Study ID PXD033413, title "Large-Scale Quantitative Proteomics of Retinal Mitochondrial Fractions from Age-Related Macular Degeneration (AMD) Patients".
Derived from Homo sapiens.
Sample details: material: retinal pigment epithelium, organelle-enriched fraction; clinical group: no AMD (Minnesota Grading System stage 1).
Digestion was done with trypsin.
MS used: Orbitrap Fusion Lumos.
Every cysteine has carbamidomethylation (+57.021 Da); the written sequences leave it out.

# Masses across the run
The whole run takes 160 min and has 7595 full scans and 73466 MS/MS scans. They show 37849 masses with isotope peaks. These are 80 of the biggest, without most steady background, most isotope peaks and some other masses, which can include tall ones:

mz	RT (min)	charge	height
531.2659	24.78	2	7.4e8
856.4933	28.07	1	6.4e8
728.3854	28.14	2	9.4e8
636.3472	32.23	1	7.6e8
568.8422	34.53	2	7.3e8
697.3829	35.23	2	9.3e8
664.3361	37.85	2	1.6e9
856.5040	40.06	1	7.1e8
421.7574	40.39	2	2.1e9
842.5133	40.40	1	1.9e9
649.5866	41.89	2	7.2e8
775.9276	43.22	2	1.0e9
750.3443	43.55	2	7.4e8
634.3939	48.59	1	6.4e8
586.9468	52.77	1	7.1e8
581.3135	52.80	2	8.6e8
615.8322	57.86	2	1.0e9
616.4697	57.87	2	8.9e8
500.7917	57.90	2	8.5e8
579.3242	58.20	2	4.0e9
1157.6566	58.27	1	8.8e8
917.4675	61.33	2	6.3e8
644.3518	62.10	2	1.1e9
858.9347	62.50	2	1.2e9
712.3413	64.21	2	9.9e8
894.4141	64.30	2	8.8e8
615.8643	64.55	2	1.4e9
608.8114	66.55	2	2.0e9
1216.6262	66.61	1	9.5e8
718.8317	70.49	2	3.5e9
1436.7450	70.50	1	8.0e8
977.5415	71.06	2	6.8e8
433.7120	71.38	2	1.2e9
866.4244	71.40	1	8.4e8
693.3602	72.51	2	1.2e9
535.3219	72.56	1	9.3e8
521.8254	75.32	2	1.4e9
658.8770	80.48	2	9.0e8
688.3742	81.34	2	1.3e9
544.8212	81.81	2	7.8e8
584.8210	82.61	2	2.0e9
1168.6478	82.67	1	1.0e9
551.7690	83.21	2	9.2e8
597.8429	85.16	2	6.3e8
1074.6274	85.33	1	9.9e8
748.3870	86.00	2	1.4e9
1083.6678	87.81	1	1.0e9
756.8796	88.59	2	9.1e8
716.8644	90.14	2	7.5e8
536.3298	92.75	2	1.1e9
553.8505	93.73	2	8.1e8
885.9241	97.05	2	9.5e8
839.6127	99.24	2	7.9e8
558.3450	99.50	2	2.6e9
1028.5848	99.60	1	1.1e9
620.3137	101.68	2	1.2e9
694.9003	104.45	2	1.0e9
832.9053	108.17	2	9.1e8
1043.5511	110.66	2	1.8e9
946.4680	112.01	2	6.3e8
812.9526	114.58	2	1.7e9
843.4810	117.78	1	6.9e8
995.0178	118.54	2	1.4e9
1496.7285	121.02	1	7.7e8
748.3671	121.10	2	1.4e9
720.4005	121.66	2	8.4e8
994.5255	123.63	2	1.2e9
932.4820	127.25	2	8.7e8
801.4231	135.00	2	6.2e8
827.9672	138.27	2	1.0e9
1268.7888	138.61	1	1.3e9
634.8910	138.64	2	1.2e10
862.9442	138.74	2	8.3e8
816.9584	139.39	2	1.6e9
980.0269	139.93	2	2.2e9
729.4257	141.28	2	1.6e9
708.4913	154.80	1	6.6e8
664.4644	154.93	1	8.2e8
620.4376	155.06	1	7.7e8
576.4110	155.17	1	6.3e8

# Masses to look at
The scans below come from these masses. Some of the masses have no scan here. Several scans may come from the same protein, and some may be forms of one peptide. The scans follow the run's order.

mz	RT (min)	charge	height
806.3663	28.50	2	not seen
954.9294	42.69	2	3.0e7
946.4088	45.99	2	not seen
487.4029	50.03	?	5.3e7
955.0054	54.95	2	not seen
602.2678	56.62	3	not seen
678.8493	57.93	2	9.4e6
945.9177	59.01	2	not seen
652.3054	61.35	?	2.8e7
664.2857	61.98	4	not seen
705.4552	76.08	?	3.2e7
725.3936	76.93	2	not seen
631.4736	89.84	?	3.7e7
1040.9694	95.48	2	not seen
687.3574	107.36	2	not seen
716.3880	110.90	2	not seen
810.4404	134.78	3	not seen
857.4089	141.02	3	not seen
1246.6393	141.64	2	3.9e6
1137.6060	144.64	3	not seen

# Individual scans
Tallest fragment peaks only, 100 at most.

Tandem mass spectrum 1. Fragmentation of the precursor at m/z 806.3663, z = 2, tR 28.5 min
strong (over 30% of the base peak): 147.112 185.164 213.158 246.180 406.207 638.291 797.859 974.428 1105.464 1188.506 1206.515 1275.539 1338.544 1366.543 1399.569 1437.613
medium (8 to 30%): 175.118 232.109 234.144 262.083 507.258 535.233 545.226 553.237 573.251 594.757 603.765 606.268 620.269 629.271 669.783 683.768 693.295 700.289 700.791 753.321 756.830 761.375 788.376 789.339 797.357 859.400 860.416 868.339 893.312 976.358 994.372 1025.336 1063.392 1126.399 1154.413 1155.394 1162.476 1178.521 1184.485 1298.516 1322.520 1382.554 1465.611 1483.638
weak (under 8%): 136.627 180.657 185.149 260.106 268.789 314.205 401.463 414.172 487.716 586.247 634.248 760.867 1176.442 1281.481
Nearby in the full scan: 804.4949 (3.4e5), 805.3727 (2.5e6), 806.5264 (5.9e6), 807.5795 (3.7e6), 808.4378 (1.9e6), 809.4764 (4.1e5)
Ranking:
* VLTNCRDDMTCVK (very strong)
Source protein: 4-trimethylaminobutyraldehyde dehydrogenase (ALDH9A1, P49189)
Ions assigned: [(147.112, "y1"), (246.180, "y2"), (406.207, "y3"), (507.258, "y4"), (638.291, "y5"), (753.321, "y6"), (868.339, "y7"), (1184.485, "y9"), (1298.516, "y10"), (1399.569, "y11"), (700.289, "y11++"), (756.830, "y12++"), (213.158, "b2"), (314.205, "b3"), (859.400, "b7"), (974.428, "b8"), (487.716, "b8++"), (1105.464, "b9"), (553.237, "b9++"), (1206.515, "b10"), (603.765, "b10++"), (1366.543, "b11"), (683.768, "b11++"), (1465.611, "b12"), (1281.481, "y10-NH3"), (1382.554, "y11-NH3"), (1188.506, "b10-H2O"), (594.757, "b10-H2O++"), (185.164, "a2"), (1178.521, "a10"), (1338.544, "a11"), (1437.613, "a12"), (797.357, "parent-H2O++"), (797.859, "parent-NH3++"), (232.109, "int(CV-CO)"), (260.106, "int(CV)"), (262.083, "int(TC)"), (700.791, "y11++ 13C")]

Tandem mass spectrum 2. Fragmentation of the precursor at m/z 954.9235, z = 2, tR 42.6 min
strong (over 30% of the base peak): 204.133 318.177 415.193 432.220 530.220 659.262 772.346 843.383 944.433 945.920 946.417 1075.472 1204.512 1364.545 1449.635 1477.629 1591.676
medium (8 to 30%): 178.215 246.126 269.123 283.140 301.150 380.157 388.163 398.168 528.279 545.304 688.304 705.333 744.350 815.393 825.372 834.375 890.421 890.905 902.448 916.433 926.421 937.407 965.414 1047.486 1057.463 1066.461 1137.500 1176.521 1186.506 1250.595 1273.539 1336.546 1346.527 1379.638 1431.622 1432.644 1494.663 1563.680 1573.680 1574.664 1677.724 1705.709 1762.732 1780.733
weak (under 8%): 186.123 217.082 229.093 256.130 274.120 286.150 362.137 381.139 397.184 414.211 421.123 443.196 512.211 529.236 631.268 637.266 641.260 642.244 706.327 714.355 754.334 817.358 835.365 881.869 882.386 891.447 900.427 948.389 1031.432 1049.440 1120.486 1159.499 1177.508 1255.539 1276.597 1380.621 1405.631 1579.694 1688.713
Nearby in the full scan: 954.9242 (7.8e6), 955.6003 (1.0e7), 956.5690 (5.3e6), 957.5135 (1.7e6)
Ranking:
* EREDEIATMECINNGK (very strong)
Source protein: 4-trimethylaminobutyraldehyde dehydrogenase (ALDH9A1, P49189)
Ions assigned: [(204.133, "y2"), (318.177, "y3"), (432.220, "y4"), (545.304, "y5"), (705.333, "y6"), (834.375, "y7"), (965.414, "y8"), (1066.461, "y9"), (1137.500, "y10"), (1250.595, "y11"), (1379.638, "y12"), (1494.663, "y13"), (286.150, "b2"), (415.193, "b3"), (530.220, "b4"), (659.262, "b5"), (772.346, "b6"), (843.383, "b7"), (944.433, "b8"), (1075.472, "b9"), (1204.512, "b10"), (1364.545, "b11"), (1477.629, "b12"), (1591.676, "b13"), (1705.709, "b14"), (1762.732, "b15"), (881.869, "b15++"), (186.123, "y2-H2O"), (301.150, "y3-NH3"), (414.211, "y4-H2O"), (528.279, "y5-NH3"), (688.304, "y6-NH3"), (817.358, "y7-NH3"), (948.389, "y8-NH3"), (1049.440, "y9-NH3"), (1120.486, "y10-NH3"), (269.123, "b2-NH3"), (397.184, "b3-H2O"), (398.168, "b3-NH3"), (512.211, "b4-H2O"), (754.334, "b6-H2O"), (825.372, "b7-H2O"), (926.421, "b8-H2O"), (1057.463, "b9-H2O"), (529.236, "b9-H2O++"), (1186.506, "b10-H2O"), (1346.527, "b11-H2O"), (631.268, "a5"), (744.350, "a6"), (815.393, "a7"), (916.433, "a8"), (1176.521, "a10"), (1336.546, "a11"), (1449.635, "a12"), (1563.680, "a13"), (1677.724, "a14"), (945.920, "parent-H2O++"), (946.417, "parent-NH3++"), (229.093, "int(NN)"), (246.126, "int(CI-CO)"), (274.120, "int(CI)"), (362.137, "int(TME)"), (388.163, "int(CIN)"), (421.123, "int(MEC)")]

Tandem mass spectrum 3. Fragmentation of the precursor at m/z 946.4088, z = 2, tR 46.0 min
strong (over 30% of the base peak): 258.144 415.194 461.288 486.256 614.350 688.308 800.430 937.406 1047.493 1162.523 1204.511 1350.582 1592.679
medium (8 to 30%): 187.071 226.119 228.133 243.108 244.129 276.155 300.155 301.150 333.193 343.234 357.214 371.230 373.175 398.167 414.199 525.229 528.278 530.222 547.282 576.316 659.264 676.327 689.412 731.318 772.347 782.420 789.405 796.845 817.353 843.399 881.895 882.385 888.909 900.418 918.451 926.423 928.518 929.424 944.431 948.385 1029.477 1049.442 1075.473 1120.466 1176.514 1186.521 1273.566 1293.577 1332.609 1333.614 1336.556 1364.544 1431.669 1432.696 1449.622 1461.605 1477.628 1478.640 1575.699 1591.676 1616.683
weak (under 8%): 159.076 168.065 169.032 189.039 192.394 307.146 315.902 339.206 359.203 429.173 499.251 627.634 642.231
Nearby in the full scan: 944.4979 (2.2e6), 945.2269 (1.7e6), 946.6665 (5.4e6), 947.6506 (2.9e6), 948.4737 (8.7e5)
Compared with scan 2, this peptide measures about 17.03 Da lighter. Recurring here: that scan's b5, b6, b8, b9, b10, b11, b12 and b13. Moved by the same mass: that scan's y3 to 301.150, y5 to 528.278, y6 to 688.308, y7 to 817.353, y8 to 948.385.
Ranking:
* EREDEIATMECINN(-17.03)GK (moderate)
Source protein: 4-trimethylaminobutyraldehyde dehydrogenase (ALDH9A1, P49189), if the peptide is right
Ions assigned: [(301.150, "y3"), (528.278, "y5"), (688.308, "y6"), (817.353, "y7"), (948.385, "y8"), (1049.442, "y9"), (525.229, "y9++"), (1120.466, "y10"), (881.895, "y15++"), (415.194, "b3"), (530.222, "b4"), (659.264, "b5"), (772.347, "b6"), (944.431, "b8"), (1075.473, "b9"), (1204.511, "b10"), (1364.544, "b11"), (1477.628, "b12"), (1591.676, "b13"), (398.167, "b3-NH3"), (642.231, "b5-NH3"), (926.423, "b8-H2O"), (1176.514, "a10"), (1336.556, "a11"), (937.406, "parent-H2O++"), (1478.640, "b12 13C")]

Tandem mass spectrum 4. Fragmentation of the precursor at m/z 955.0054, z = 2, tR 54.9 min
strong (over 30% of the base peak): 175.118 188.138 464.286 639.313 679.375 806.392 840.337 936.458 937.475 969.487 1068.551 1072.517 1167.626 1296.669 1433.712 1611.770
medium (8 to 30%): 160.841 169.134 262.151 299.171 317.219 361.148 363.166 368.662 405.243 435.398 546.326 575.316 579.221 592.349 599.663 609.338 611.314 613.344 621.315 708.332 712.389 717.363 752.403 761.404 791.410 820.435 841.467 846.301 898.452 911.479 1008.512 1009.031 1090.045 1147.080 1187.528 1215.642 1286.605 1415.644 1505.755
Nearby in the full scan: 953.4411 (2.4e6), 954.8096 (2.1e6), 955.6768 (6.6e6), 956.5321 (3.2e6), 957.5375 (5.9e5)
Ranking:
* KLYAHEVVAHWIAESR (very strong)
Source protein: Acyl-CoA dehydrogenase family member 11 (ACAD11, Q709F0)
Ions assigned: [(175.118, "y1"), (262.151, "y2"), (575.316, "y5"), (761.404, "y6"), (898.452, "y7"), (969.487, "y8"), (1068.551, "y9"), (1167.626, "y10"), (1296.669, "y11"), (1433.712, "y12"), (717.363, "y12++"), (405.243, "b3"), (613.344, "b5"), (841.467, "b7")]

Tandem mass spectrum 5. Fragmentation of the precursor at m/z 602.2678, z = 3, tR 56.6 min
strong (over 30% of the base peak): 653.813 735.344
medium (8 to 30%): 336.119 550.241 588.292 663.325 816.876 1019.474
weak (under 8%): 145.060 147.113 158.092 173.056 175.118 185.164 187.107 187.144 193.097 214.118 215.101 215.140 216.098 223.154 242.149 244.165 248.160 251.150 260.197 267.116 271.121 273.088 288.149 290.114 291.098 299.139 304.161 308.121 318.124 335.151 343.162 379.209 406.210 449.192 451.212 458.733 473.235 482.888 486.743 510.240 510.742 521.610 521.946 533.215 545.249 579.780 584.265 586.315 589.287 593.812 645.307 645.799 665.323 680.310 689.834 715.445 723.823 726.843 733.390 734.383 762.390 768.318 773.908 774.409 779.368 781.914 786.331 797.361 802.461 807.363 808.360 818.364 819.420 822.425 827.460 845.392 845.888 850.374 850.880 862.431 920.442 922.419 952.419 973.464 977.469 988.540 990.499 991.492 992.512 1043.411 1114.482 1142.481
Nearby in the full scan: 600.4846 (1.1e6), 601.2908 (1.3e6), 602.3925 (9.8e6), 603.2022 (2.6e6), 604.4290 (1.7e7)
Ranking:
* DGYYMRPCVLTNCR (very strong)
Source protein: 4-trimethylaminobutyraldehyde dehydrogenase (ALDH9A1, P49189)
Ions assigned: [(175.118, "y1"), (335.151, "y2"), (449.192, "y3"), (550.241, "y4"), (663.325, "y5"), (762.390, "y6"), (922.419, "y7"), (1019.474, "y8"), (510.240, "y8++"), (588.292, "y9++"), (653.813, "y10++"), (735.344, "y11++"), (816.876, "y12++"), (845.392, "y13++"), (173.056, "b2"), (336.119, "b3"), (786.331, "b6"), (1043.411, "b8"), (1142.481, "b9"), (158.092, "y1-NH3"), (318.124, "y2-NH3"), (533.215, "y4-NH3"), (645.307, "y5-H2O"), (579.780, "y9-NH3++"), (808.360, "y12-NH3++"), (768.318, "b6-H2O"), (145.060, "a2"), (308.121, "a3"), (1114.482, "a9"), (187.144, "int(LT-CO)"), (215.140, "int(LT)"), (216.098, "int(TN)"), (288.149, "int(MR)"), (451.212, "int(YMR)"), (845.888, "y13++ 13C")]
Probable co-eluting peptide: DVQEFIDNPK, charge 2, m/z 602.79; its peaks: y1 147.113, b2 215.101, y2 244.165, b3 343.162, y4 473.235, y5 586.315, y6 733.390, y7 862.431

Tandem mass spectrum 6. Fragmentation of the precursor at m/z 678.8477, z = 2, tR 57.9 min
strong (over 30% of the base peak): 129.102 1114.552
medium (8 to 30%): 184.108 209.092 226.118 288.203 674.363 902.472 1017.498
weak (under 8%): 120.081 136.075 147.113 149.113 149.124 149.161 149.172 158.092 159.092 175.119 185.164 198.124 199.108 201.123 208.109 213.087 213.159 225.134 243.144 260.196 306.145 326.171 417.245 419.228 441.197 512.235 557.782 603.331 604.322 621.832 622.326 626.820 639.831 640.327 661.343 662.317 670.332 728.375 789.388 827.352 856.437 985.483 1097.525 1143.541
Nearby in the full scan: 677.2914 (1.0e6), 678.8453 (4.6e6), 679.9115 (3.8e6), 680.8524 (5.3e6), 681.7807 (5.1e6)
Ranking:
* NKPDIDAWELR (very strong)
Source protein: Cytochrome c oxidase subunit 5A, mitochondrial (COX5A, P20674)
Ions assigned: [(175.119, "y1"), (288.203, "y2"), (417.245, "y3"), (603.331, "y4"), (674.363, "y5"), (789.388, "y6"), (902.472, "y7"), (1017.498, "y8"), (1114.552, "y9"), (557.782, "y9++"), (621.832, "y10++"), (243.144, "b2"), (158.092, "y1-NH3"), (1097.525, "y9-NH3"), (225.134, "b2-H2O"), (226.118, "b2-NH3"), (670.332, "parent-NH3++"), (213.087, "int(PD)"), (326.171, "int(PDI)"), (441.197, "int(PDID)"), (512.235, "int(PDIDA)"), (159.092, "immonium W")]

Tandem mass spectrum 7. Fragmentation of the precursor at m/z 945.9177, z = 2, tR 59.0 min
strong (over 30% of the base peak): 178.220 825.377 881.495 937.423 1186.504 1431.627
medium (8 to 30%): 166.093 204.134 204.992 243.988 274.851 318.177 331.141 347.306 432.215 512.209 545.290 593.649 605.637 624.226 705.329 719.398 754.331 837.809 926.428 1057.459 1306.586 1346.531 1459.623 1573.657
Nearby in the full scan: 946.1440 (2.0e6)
Against scan 2, this peptide measures about 18.01 Da lighter. Recurring here: that scan's y2, y3, y4 and y6. Shifted by that mass: scan 2's b4 to 512.209, b6 to 754.331, b7 to 825.377, b8 to 926.428, b9 to 1057.459.
Ranking:
* (-18.01)-EREDEIATMECINNGK (weak)
Source protein: 4-trimethylaminobutyraldehyde dehydrogenase (ALDH9A1, P49189), if the peptide is right
Ions assigned: [(204.134, "y2"), (318.177, "y3"), (432.215, "y4"), (705.329, "y6"), (512.209, "b4"), (754.331, "b6"), (825.377, "b7"), (926.428, "b8"), (1057.459, "b9"), (1186.504, "b10"), (1346.531, "b11"), (1459.623, "b12"), (1573.657, "b13"), (624.226, "b5-NH3"), (1431.627, "a12")]

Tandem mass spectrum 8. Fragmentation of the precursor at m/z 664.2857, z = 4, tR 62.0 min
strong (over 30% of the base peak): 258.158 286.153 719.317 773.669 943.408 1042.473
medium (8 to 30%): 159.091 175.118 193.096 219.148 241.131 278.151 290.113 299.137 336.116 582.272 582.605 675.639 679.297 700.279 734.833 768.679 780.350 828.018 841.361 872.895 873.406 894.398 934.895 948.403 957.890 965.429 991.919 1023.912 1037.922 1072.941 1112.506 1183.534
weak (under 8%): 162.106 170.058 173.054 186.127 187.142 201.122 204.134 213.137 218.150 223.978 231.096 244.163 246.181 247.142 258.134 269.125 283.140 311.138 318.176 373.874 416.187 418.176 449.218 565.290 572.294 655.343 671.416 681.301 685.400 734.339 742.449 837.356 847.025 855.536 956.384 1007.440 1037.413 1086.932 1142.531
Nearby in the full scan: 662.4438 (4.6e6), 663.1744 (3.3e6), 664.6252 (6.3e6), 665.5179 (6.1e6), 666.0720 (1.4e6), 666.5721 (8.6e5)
Relative to scan 5, this peptide measures about 849.33 Da heavier. The peaks in common include that scan's b2 and b3. Shifted by that mass, divided by the ion's charge: that scan's y8++ to 934.895 (y15++ here).
Ranking:
* DGYYMRPCVLTNCRDDMTCVK (strong)
Source protein: 4-trimethylaminobutyraldehyde dehydrogenase (ALDH9A1, P49189)
Ions assigned: [(246.181, "y2"), (700.279, "y11++"), (934.895, "y15++"), (675.639, "y16+++"), (719.317, "y17+++"), (773.669, "y18+++"), (828.018, "y19+++"), (847.025, "y20+++"), (173.054, "b2"), (336.116, "b3"), (311.138, "y5-NH3++"), (1007.440, "y8-NH3")]

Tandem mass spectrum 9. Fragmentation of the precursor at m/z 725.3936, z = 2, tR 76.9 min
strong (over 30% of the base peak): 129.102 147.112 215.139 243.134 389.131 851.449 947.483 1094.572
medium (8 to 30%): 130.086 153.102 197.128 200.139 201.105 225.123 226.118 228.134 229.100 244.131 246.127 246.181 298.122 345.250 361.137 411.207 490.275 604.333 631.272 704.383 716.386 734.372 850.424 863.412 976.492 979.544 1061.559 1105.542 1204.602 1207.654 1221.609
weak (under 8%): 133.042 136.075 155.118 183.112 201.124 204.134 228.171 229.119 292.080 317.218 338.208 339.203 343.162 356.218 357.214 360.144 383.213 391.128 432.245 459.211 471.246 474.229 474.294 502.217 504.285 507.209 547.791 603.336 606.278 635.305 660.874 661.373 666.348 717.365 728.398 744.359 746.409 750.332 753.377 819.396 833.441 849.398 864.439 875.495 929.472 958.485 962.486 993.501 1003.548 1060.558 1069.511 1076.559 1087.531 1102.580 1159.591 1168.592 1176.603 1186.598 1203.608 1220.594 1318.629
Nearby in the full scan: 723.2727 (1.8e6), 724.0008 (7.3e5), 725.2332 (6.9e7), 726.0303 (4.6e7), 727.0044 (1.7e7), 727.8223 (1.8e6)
Ranking:
* EILDKFTEEVVK (very strong)
Source protein: 4-trimethylaminobutyraldehyde dehydrogenase (ALDH9A1, P49189)
Ions assigned: [(147.112, "y1"), (246.181, "y2"), (345.250, "y3"), (474.294, "y4"), (603.336, "y5"), (704.383, "y6"), (851.449, "y7"), (979.544, "y8"), (490.275, "y8++"), (1094.572, "y9"), (547.791, "y9++"), (1207.654, "y10"), (604.333, "y10++"), (660.874, "y11++"), (243.134, "b2"), (356.218, "b3"), (471.246, "b4"), (746.409, "b6"), (976.492, "b8"), (1105.542, "b9"), (1204.602, "b10"), (129.102, "y1-H2O"), (130.086, "y1-NH3"), (228.171, "y2-H2O"), (833.441, "y7-H2O"), (1076.559, "y9-H2O"), (225.123, "b2-H2O"), (338.208, "b3-H2O"), (728.398, "b6-H2O"), (958.485, "b8-H2O"), (1087.531, "b9-H2O"), (1186.598, "b10-H2O"), (215.139, "a2"), (716.386, "parent-H2O++"), (201.124, "int(LD-CO)"), (229.119, "int(LD)"), (244.131, "int(DK)"), (357.214, "int(LDK)"), (459.211, "int(TEEV)"), (504.285, "int(LDKF)"), (507.209, "int(FTEE)"), (661.373, "y11++ 13C")]

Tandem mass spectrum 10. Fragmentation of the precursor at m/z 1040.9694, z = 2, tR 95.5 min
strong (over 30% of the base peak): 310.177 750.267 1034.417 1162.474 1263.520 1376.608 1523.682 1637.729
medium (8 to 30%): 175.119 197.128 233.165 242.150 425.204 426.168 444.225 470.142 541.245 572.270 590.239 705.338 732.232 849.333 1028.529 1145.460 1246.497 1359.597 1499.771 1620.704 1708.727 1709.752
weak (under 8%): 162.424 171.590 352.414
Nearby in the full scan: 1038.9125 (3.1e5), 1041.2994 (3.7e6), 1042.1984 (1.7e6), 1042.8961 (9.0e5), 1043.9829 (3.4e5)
Ranking:
* GALMANFLTQGQVCCN(-17.03)GTR (moderate)
Source protein: 4-trimethylaminobutyraldehyde dehydrogenase (ALDH9A1, P49189), if the peptide is right
Ions assigned: [(175.119, "y1"), (590.239, "y5"), (750.267, "y6"), (849.333, "y7"), (1034.417, "y9"), (1162.474, "y10"), (1263.520, "y11"), (1376.608, "y12"), (1523.682, "y13"), (1637.729, "y14"), (242.150, "b3"), (444.225, "b5"), (705.338, "b7"), (1145.460, "y10-NH3"), (1246.497, "y11-NH3"), (1359.597, "y12-NH3"), (1620.704, "y14-NH3"), (541.245, "b6-NH3")]

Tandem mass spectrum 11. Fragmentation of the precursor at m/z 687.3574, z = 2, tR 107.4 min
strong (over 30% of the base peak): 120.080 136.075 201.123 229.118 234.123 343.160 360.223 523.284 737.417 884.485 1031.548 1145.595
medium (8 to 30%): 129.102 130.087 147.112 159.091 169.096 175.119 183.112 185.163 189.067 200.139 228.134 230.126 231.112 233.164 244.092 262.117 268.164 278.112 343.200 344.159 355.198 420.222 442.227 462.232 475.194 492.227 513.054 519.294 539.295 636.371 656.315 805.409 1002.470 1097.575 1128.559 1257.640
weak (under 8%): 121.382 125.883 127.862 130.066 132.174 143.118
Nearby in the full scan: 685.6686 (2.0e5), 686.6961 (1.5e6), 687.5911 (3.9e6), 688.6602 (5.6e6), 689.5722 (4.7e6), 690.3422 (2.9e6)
Ranking:
* VENFFTLYNVK (very strong)
Source protein: Trafficking protein particle complex subunit 10 (TRAPPC10, P48553)
Ions assigned: [(147.112, "y1"), (360.223, "y3"), (523.284, "y4"), (636.371, "y5"), (737.417, "y6"), (884.485, "y7"), (1031.548, "y8"), (1145.595, "y9"), (229.118, "b2"), (343.160, "b3"), (129.102, "y1-H2O"), (130.087, "y1-NH3"), (343.200, "y3-NH3"), (1128.559, "y9-NH3"), (201.123, "a2"), (234.123, "int(NF-CO)"), (244.092, "int(EN)"), (262.117, "int(NF)"), (278.112, "int(YN)"), (120.080, "immonium F"), (136.075, "immonium Y")]

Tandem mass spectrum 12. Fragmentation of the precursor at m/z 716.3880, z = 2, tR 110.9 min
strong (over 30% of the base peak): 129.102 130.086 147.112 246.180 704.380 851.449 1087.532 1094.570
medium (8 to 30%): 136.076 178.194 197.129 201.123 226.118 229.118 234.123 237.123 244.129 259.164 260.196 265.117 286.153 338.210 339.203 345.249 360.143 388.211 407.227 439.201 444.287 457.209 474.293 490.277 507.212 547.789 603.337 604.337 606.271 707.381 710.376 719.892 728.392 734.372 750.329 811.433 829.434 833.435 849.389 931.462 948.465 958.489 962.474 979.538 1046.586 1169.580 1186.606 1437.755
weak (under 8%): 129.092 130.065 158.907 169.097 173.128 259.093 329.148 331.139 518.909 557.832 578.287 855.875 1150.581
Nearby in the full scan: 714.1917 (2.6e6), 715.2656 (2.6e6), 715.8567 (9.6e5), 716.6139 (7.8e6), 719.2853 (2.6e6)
Against scan 9, the neutral mass is about 18.01 Da lighter. Shared peaks include that scan's y5, y6, y7, y8, y8++, y9, y9++ and y10++. Shifted by that mass: scan 9's b3 to 338.210, b6 to 728.392, b8 to 958.489, b9 to 1087.532, b10 to 1186.606.
Ranking:
* (-18.01)-EILDKFTEEVVK (moderate)
Source protein: 4-trimethylaminobutyraldehyde dehydrogenase (ALDH9A1, P49189), if the peptide is right
Ions assigned: [(147.112, "y1"), (246.180, "y2"), (345.249, "y3"), (474.293, "y4"), (603.337, "y5"), (704.380, "y6"), (851.449, "y7"), (979.538, "y8"), (490.277, "y8++"), (1094.570, "y9"), (547.789, "y9++"), (604.337, "y10++"), (338.210, "b3"), (728.392, "b6"), (829.434, "b7"), (958.489, "b8"), (1087.532, "b9"), (1186.606, "b10"), (129.102, "y1-H2O"), (130.086, "y1-NH3"), (833.435, "y7-H2O"), (710.376, "b6-H2O"), (811.433, "b7-H2O"), (1169.580, "b10-NH3"), (197.129, "a2"), (707.381, "parent-H2O++"), (201.123, "int(LD-CO)"), (229.118, "int(LD)"), (244.129, "int(DK)"), (259.093, "int(EE)"), (360.143, "int(TEE)")]

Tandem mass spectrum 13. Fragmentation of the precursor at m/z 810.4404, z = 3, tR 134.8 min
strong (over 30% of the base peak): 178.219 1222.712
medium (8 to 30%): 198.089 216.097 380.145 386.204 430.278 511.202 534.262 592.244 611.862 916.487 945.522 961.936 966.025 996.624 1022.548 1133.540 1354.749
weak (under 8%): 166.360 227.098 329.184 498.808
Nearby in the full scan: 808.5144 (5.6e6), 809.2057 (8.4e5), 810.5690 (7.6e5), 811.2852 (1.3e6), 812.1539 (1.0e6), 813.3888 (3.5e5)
Ranking:
* GINTLVTYDMVPEPKIIDAALR (strong)
Source protein: Cytochrome c oxidase subunit 5A, mitochondrial (COX5A, P20674)
Ions assigned: [(430.278, "y4"), (996.624, "y9"), (498.808, "y9++"), (1222.712, "y11"), (611.862, "y11++"), (916.487, "y16++"), (966.025, "y17++"), (1022.548, "y18++"), (386.204, "b4"), (198.089, "int(NT-H2O)"), (216.097, "int(NT)"), (329.184, "int(INT)"), (380.145, "int(TYD)")]

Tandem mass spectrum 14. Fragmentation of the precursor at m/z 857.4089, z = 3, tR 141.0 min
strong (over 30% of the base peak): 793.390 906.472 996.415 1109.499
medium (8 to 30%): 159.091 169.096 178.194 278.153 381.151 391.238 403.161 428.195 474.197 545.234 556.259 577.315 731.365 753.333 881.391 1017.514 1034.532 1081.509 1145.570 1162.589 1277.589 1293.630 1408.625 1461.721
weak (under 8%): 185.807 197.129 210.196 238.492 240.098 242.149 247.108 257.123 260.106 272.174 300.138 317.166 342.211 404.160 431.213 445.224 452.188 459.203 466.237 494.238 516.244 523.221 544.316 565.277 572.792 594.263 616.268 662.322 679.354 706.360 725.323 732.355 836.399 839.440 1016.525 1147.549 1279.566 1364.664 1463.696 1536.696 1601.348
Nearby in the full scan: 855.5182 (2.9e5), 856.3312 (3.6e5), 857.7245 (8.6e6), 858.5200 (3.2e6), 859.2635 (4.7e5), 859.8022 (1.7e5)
Ranking:
* (-17.03)-QYQAAAHQDIPAMQQLSEWLMK (very strong)
Source protein: Acyl-CoA dehydrogenase family member 11 (ACAD11, Q709F0)
Ions assigned: [(278.153, "y2"), (391.238, "y3"), (577.315, "y4"), (706.360, "y5"), (793.390, "y6"), (906.472, "y7"), (1034.532, "y8"), (1162.589, "y9"), (1293.630, "y10"), (1364.664, "y11"), (1461.721, "y12"), (731.365, "y12++"), (403.161, "b3"), (474.197, "b4"), (545.234, "b5"), (616.268, "b6"), (753.333, "b7"), (881.391, "b8"), (996.415, "b9"), (1109.499, "b10"), (1277.589, "b12"), (1408.625, "b13"), (1536.696, "b14"), (445.224, "y7-NH3++"), (1016.525, "y8-H2O"), (1017.514, "y8-NH3"), (1145.570, "y9-NH3"), (572.792, "y9-H2O++"), (247.108, "a2"), (1081.509, "a10"), (169.096, "int(PA)"), (242.149, "int(QL)"), (257.123, "int(QQ)"), (260.106, "int(MQ)"), (300.138, "int(PAM)"), (381.151, "int(HQD)"), (428.195, "int(PAMQ)"), (431.213, "int(WLM)"), (452.188, "int(AHQD)"), (459.203, "int(AMQQ)"), (494.238, "int(HQDI)"), (516.244, "int(LSEW)"), (159.091, "immonium W")]

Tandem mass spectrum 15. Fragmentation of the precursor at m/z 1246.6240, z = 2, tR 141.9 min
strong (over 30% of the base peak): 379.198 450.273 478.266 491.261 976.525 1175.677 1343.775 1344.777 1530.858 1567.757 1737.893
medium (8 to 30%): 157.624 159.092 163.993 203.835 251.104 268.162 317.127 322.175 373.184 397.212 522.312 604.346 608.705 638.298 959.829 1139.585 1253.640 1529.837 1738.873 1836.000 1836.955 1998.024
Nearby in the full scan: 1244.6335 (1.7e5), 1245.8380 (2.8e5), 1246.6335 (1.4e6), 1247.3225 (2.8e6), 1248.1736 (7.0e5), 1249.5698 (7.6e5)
Ranking:
* EPLGVCVGIGAWNYPFQIASWK (strong)
Source protein: 4-trimethylaminobutyraldehyde dehydrogenase (ALDH9A1, P49189)
Ions assigned: [(491.261, "y4"), (604.346, "y5"), (976.525, "y8"), (1139.585, "y9"), (1253.640, "y10"), (1567.757, "y13"), (1737.893, "y15"), (1836.955, "y16"), (397.212, "b4"), (322.175, "b3-H2O"), (379.198, "b4-H2O"), (478.266, "b5-H2O"), (638.298, "b6-H2O"), (317.127, "int(GVC)"), (159.092, "immonium W")]

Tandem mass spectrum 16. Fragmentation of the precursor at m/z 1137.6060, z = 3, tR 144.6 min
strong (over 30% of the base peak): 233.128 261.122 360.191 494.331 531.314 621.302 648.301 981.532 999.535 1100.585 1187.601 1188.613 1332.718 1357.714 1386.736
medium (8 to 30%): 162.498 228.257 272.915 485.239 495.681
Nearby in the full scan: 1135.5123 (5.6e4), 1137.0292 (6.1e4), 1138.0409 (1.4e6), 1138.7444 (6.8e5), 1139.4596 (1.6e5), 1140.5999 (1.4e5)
Ranking: no confident match

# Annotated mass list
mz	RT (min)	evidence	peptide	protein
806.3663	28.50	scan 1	VLTNCRDDMTCVK	ALDH9A1
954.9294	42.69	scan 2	EREDEIATMECINNGK	ALDH9A1
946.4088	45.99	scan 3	EREDEIATMECINN(-17.03)GK (uncertain)	ALDH9A1, if the peptide is right
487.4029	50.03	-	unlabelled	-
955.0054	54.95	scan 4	KLYAHEVVAHWIAESR	ACAD11
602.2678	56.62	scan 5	DGYYMRPCVLTNCR	ALDH9A1
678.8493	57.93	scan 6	NKPDIDAWELR	COX5A
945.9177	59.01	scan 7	(-18.01)-EREDEIATMECINNGK (uncertain)	ALDH9A1, if the peptide is right
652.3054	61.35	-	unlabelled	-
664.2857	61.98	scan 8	DGYYMRPCVLTNCRDDMTCVK	ALDH9A1
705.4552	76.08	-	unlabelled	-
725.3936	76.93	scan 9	EILDKFTEEVVK	ALDH9A1
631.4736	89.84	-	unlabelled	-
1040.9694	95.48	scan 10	GALMANFLTQGQVCCN(-17.03)GTR (uncertain)	ALDH9A1, if the peptide is right
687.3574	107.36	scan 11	VENFFTLYNVK	TRAPPC10
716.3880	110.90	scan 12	(-18.01)-EILDKFTEEVVK (uncertain)	ALDH9A1, if the peptide is right
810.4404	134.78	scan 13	GINTLVTYDMVPEPKIIDAALR	COX5A
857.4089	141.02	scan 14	(-17.03)-QYQAAAHQDIPAMQQLSEWLMK	ACAD11
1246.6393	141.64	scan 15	EPLGVCVGIGAWNYPFQIASWK	ALDH9A1
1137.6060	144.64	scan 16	unlabelled	-

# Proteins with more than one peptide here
- Scans 1, 2, 5, 8, 9 and 15: 6 peptides of 4-trimethylaminobutyraldehyde dehydrogenase (ALDH9A1, P49189). These scans cover residues 86-101, 145-166, 299-310 and 369-389 of its 494 residues. Scans 3, 7, 10 and 12 may belong here too.
- Scans 4 and 14: 2 peptides of Acyl-CoA dehydrogenase family member 11 (ACAD11, Q709F0). These scans cover residues 186-207 and 663-678 of its 780 residues.
- Scans 6 and 13: 2 peptides of Cytochrome c oxidase subunit 5A, mitochondrial (COX5A, P20674). These scans cover residues 61-71 and 73-94 of its 150 residues.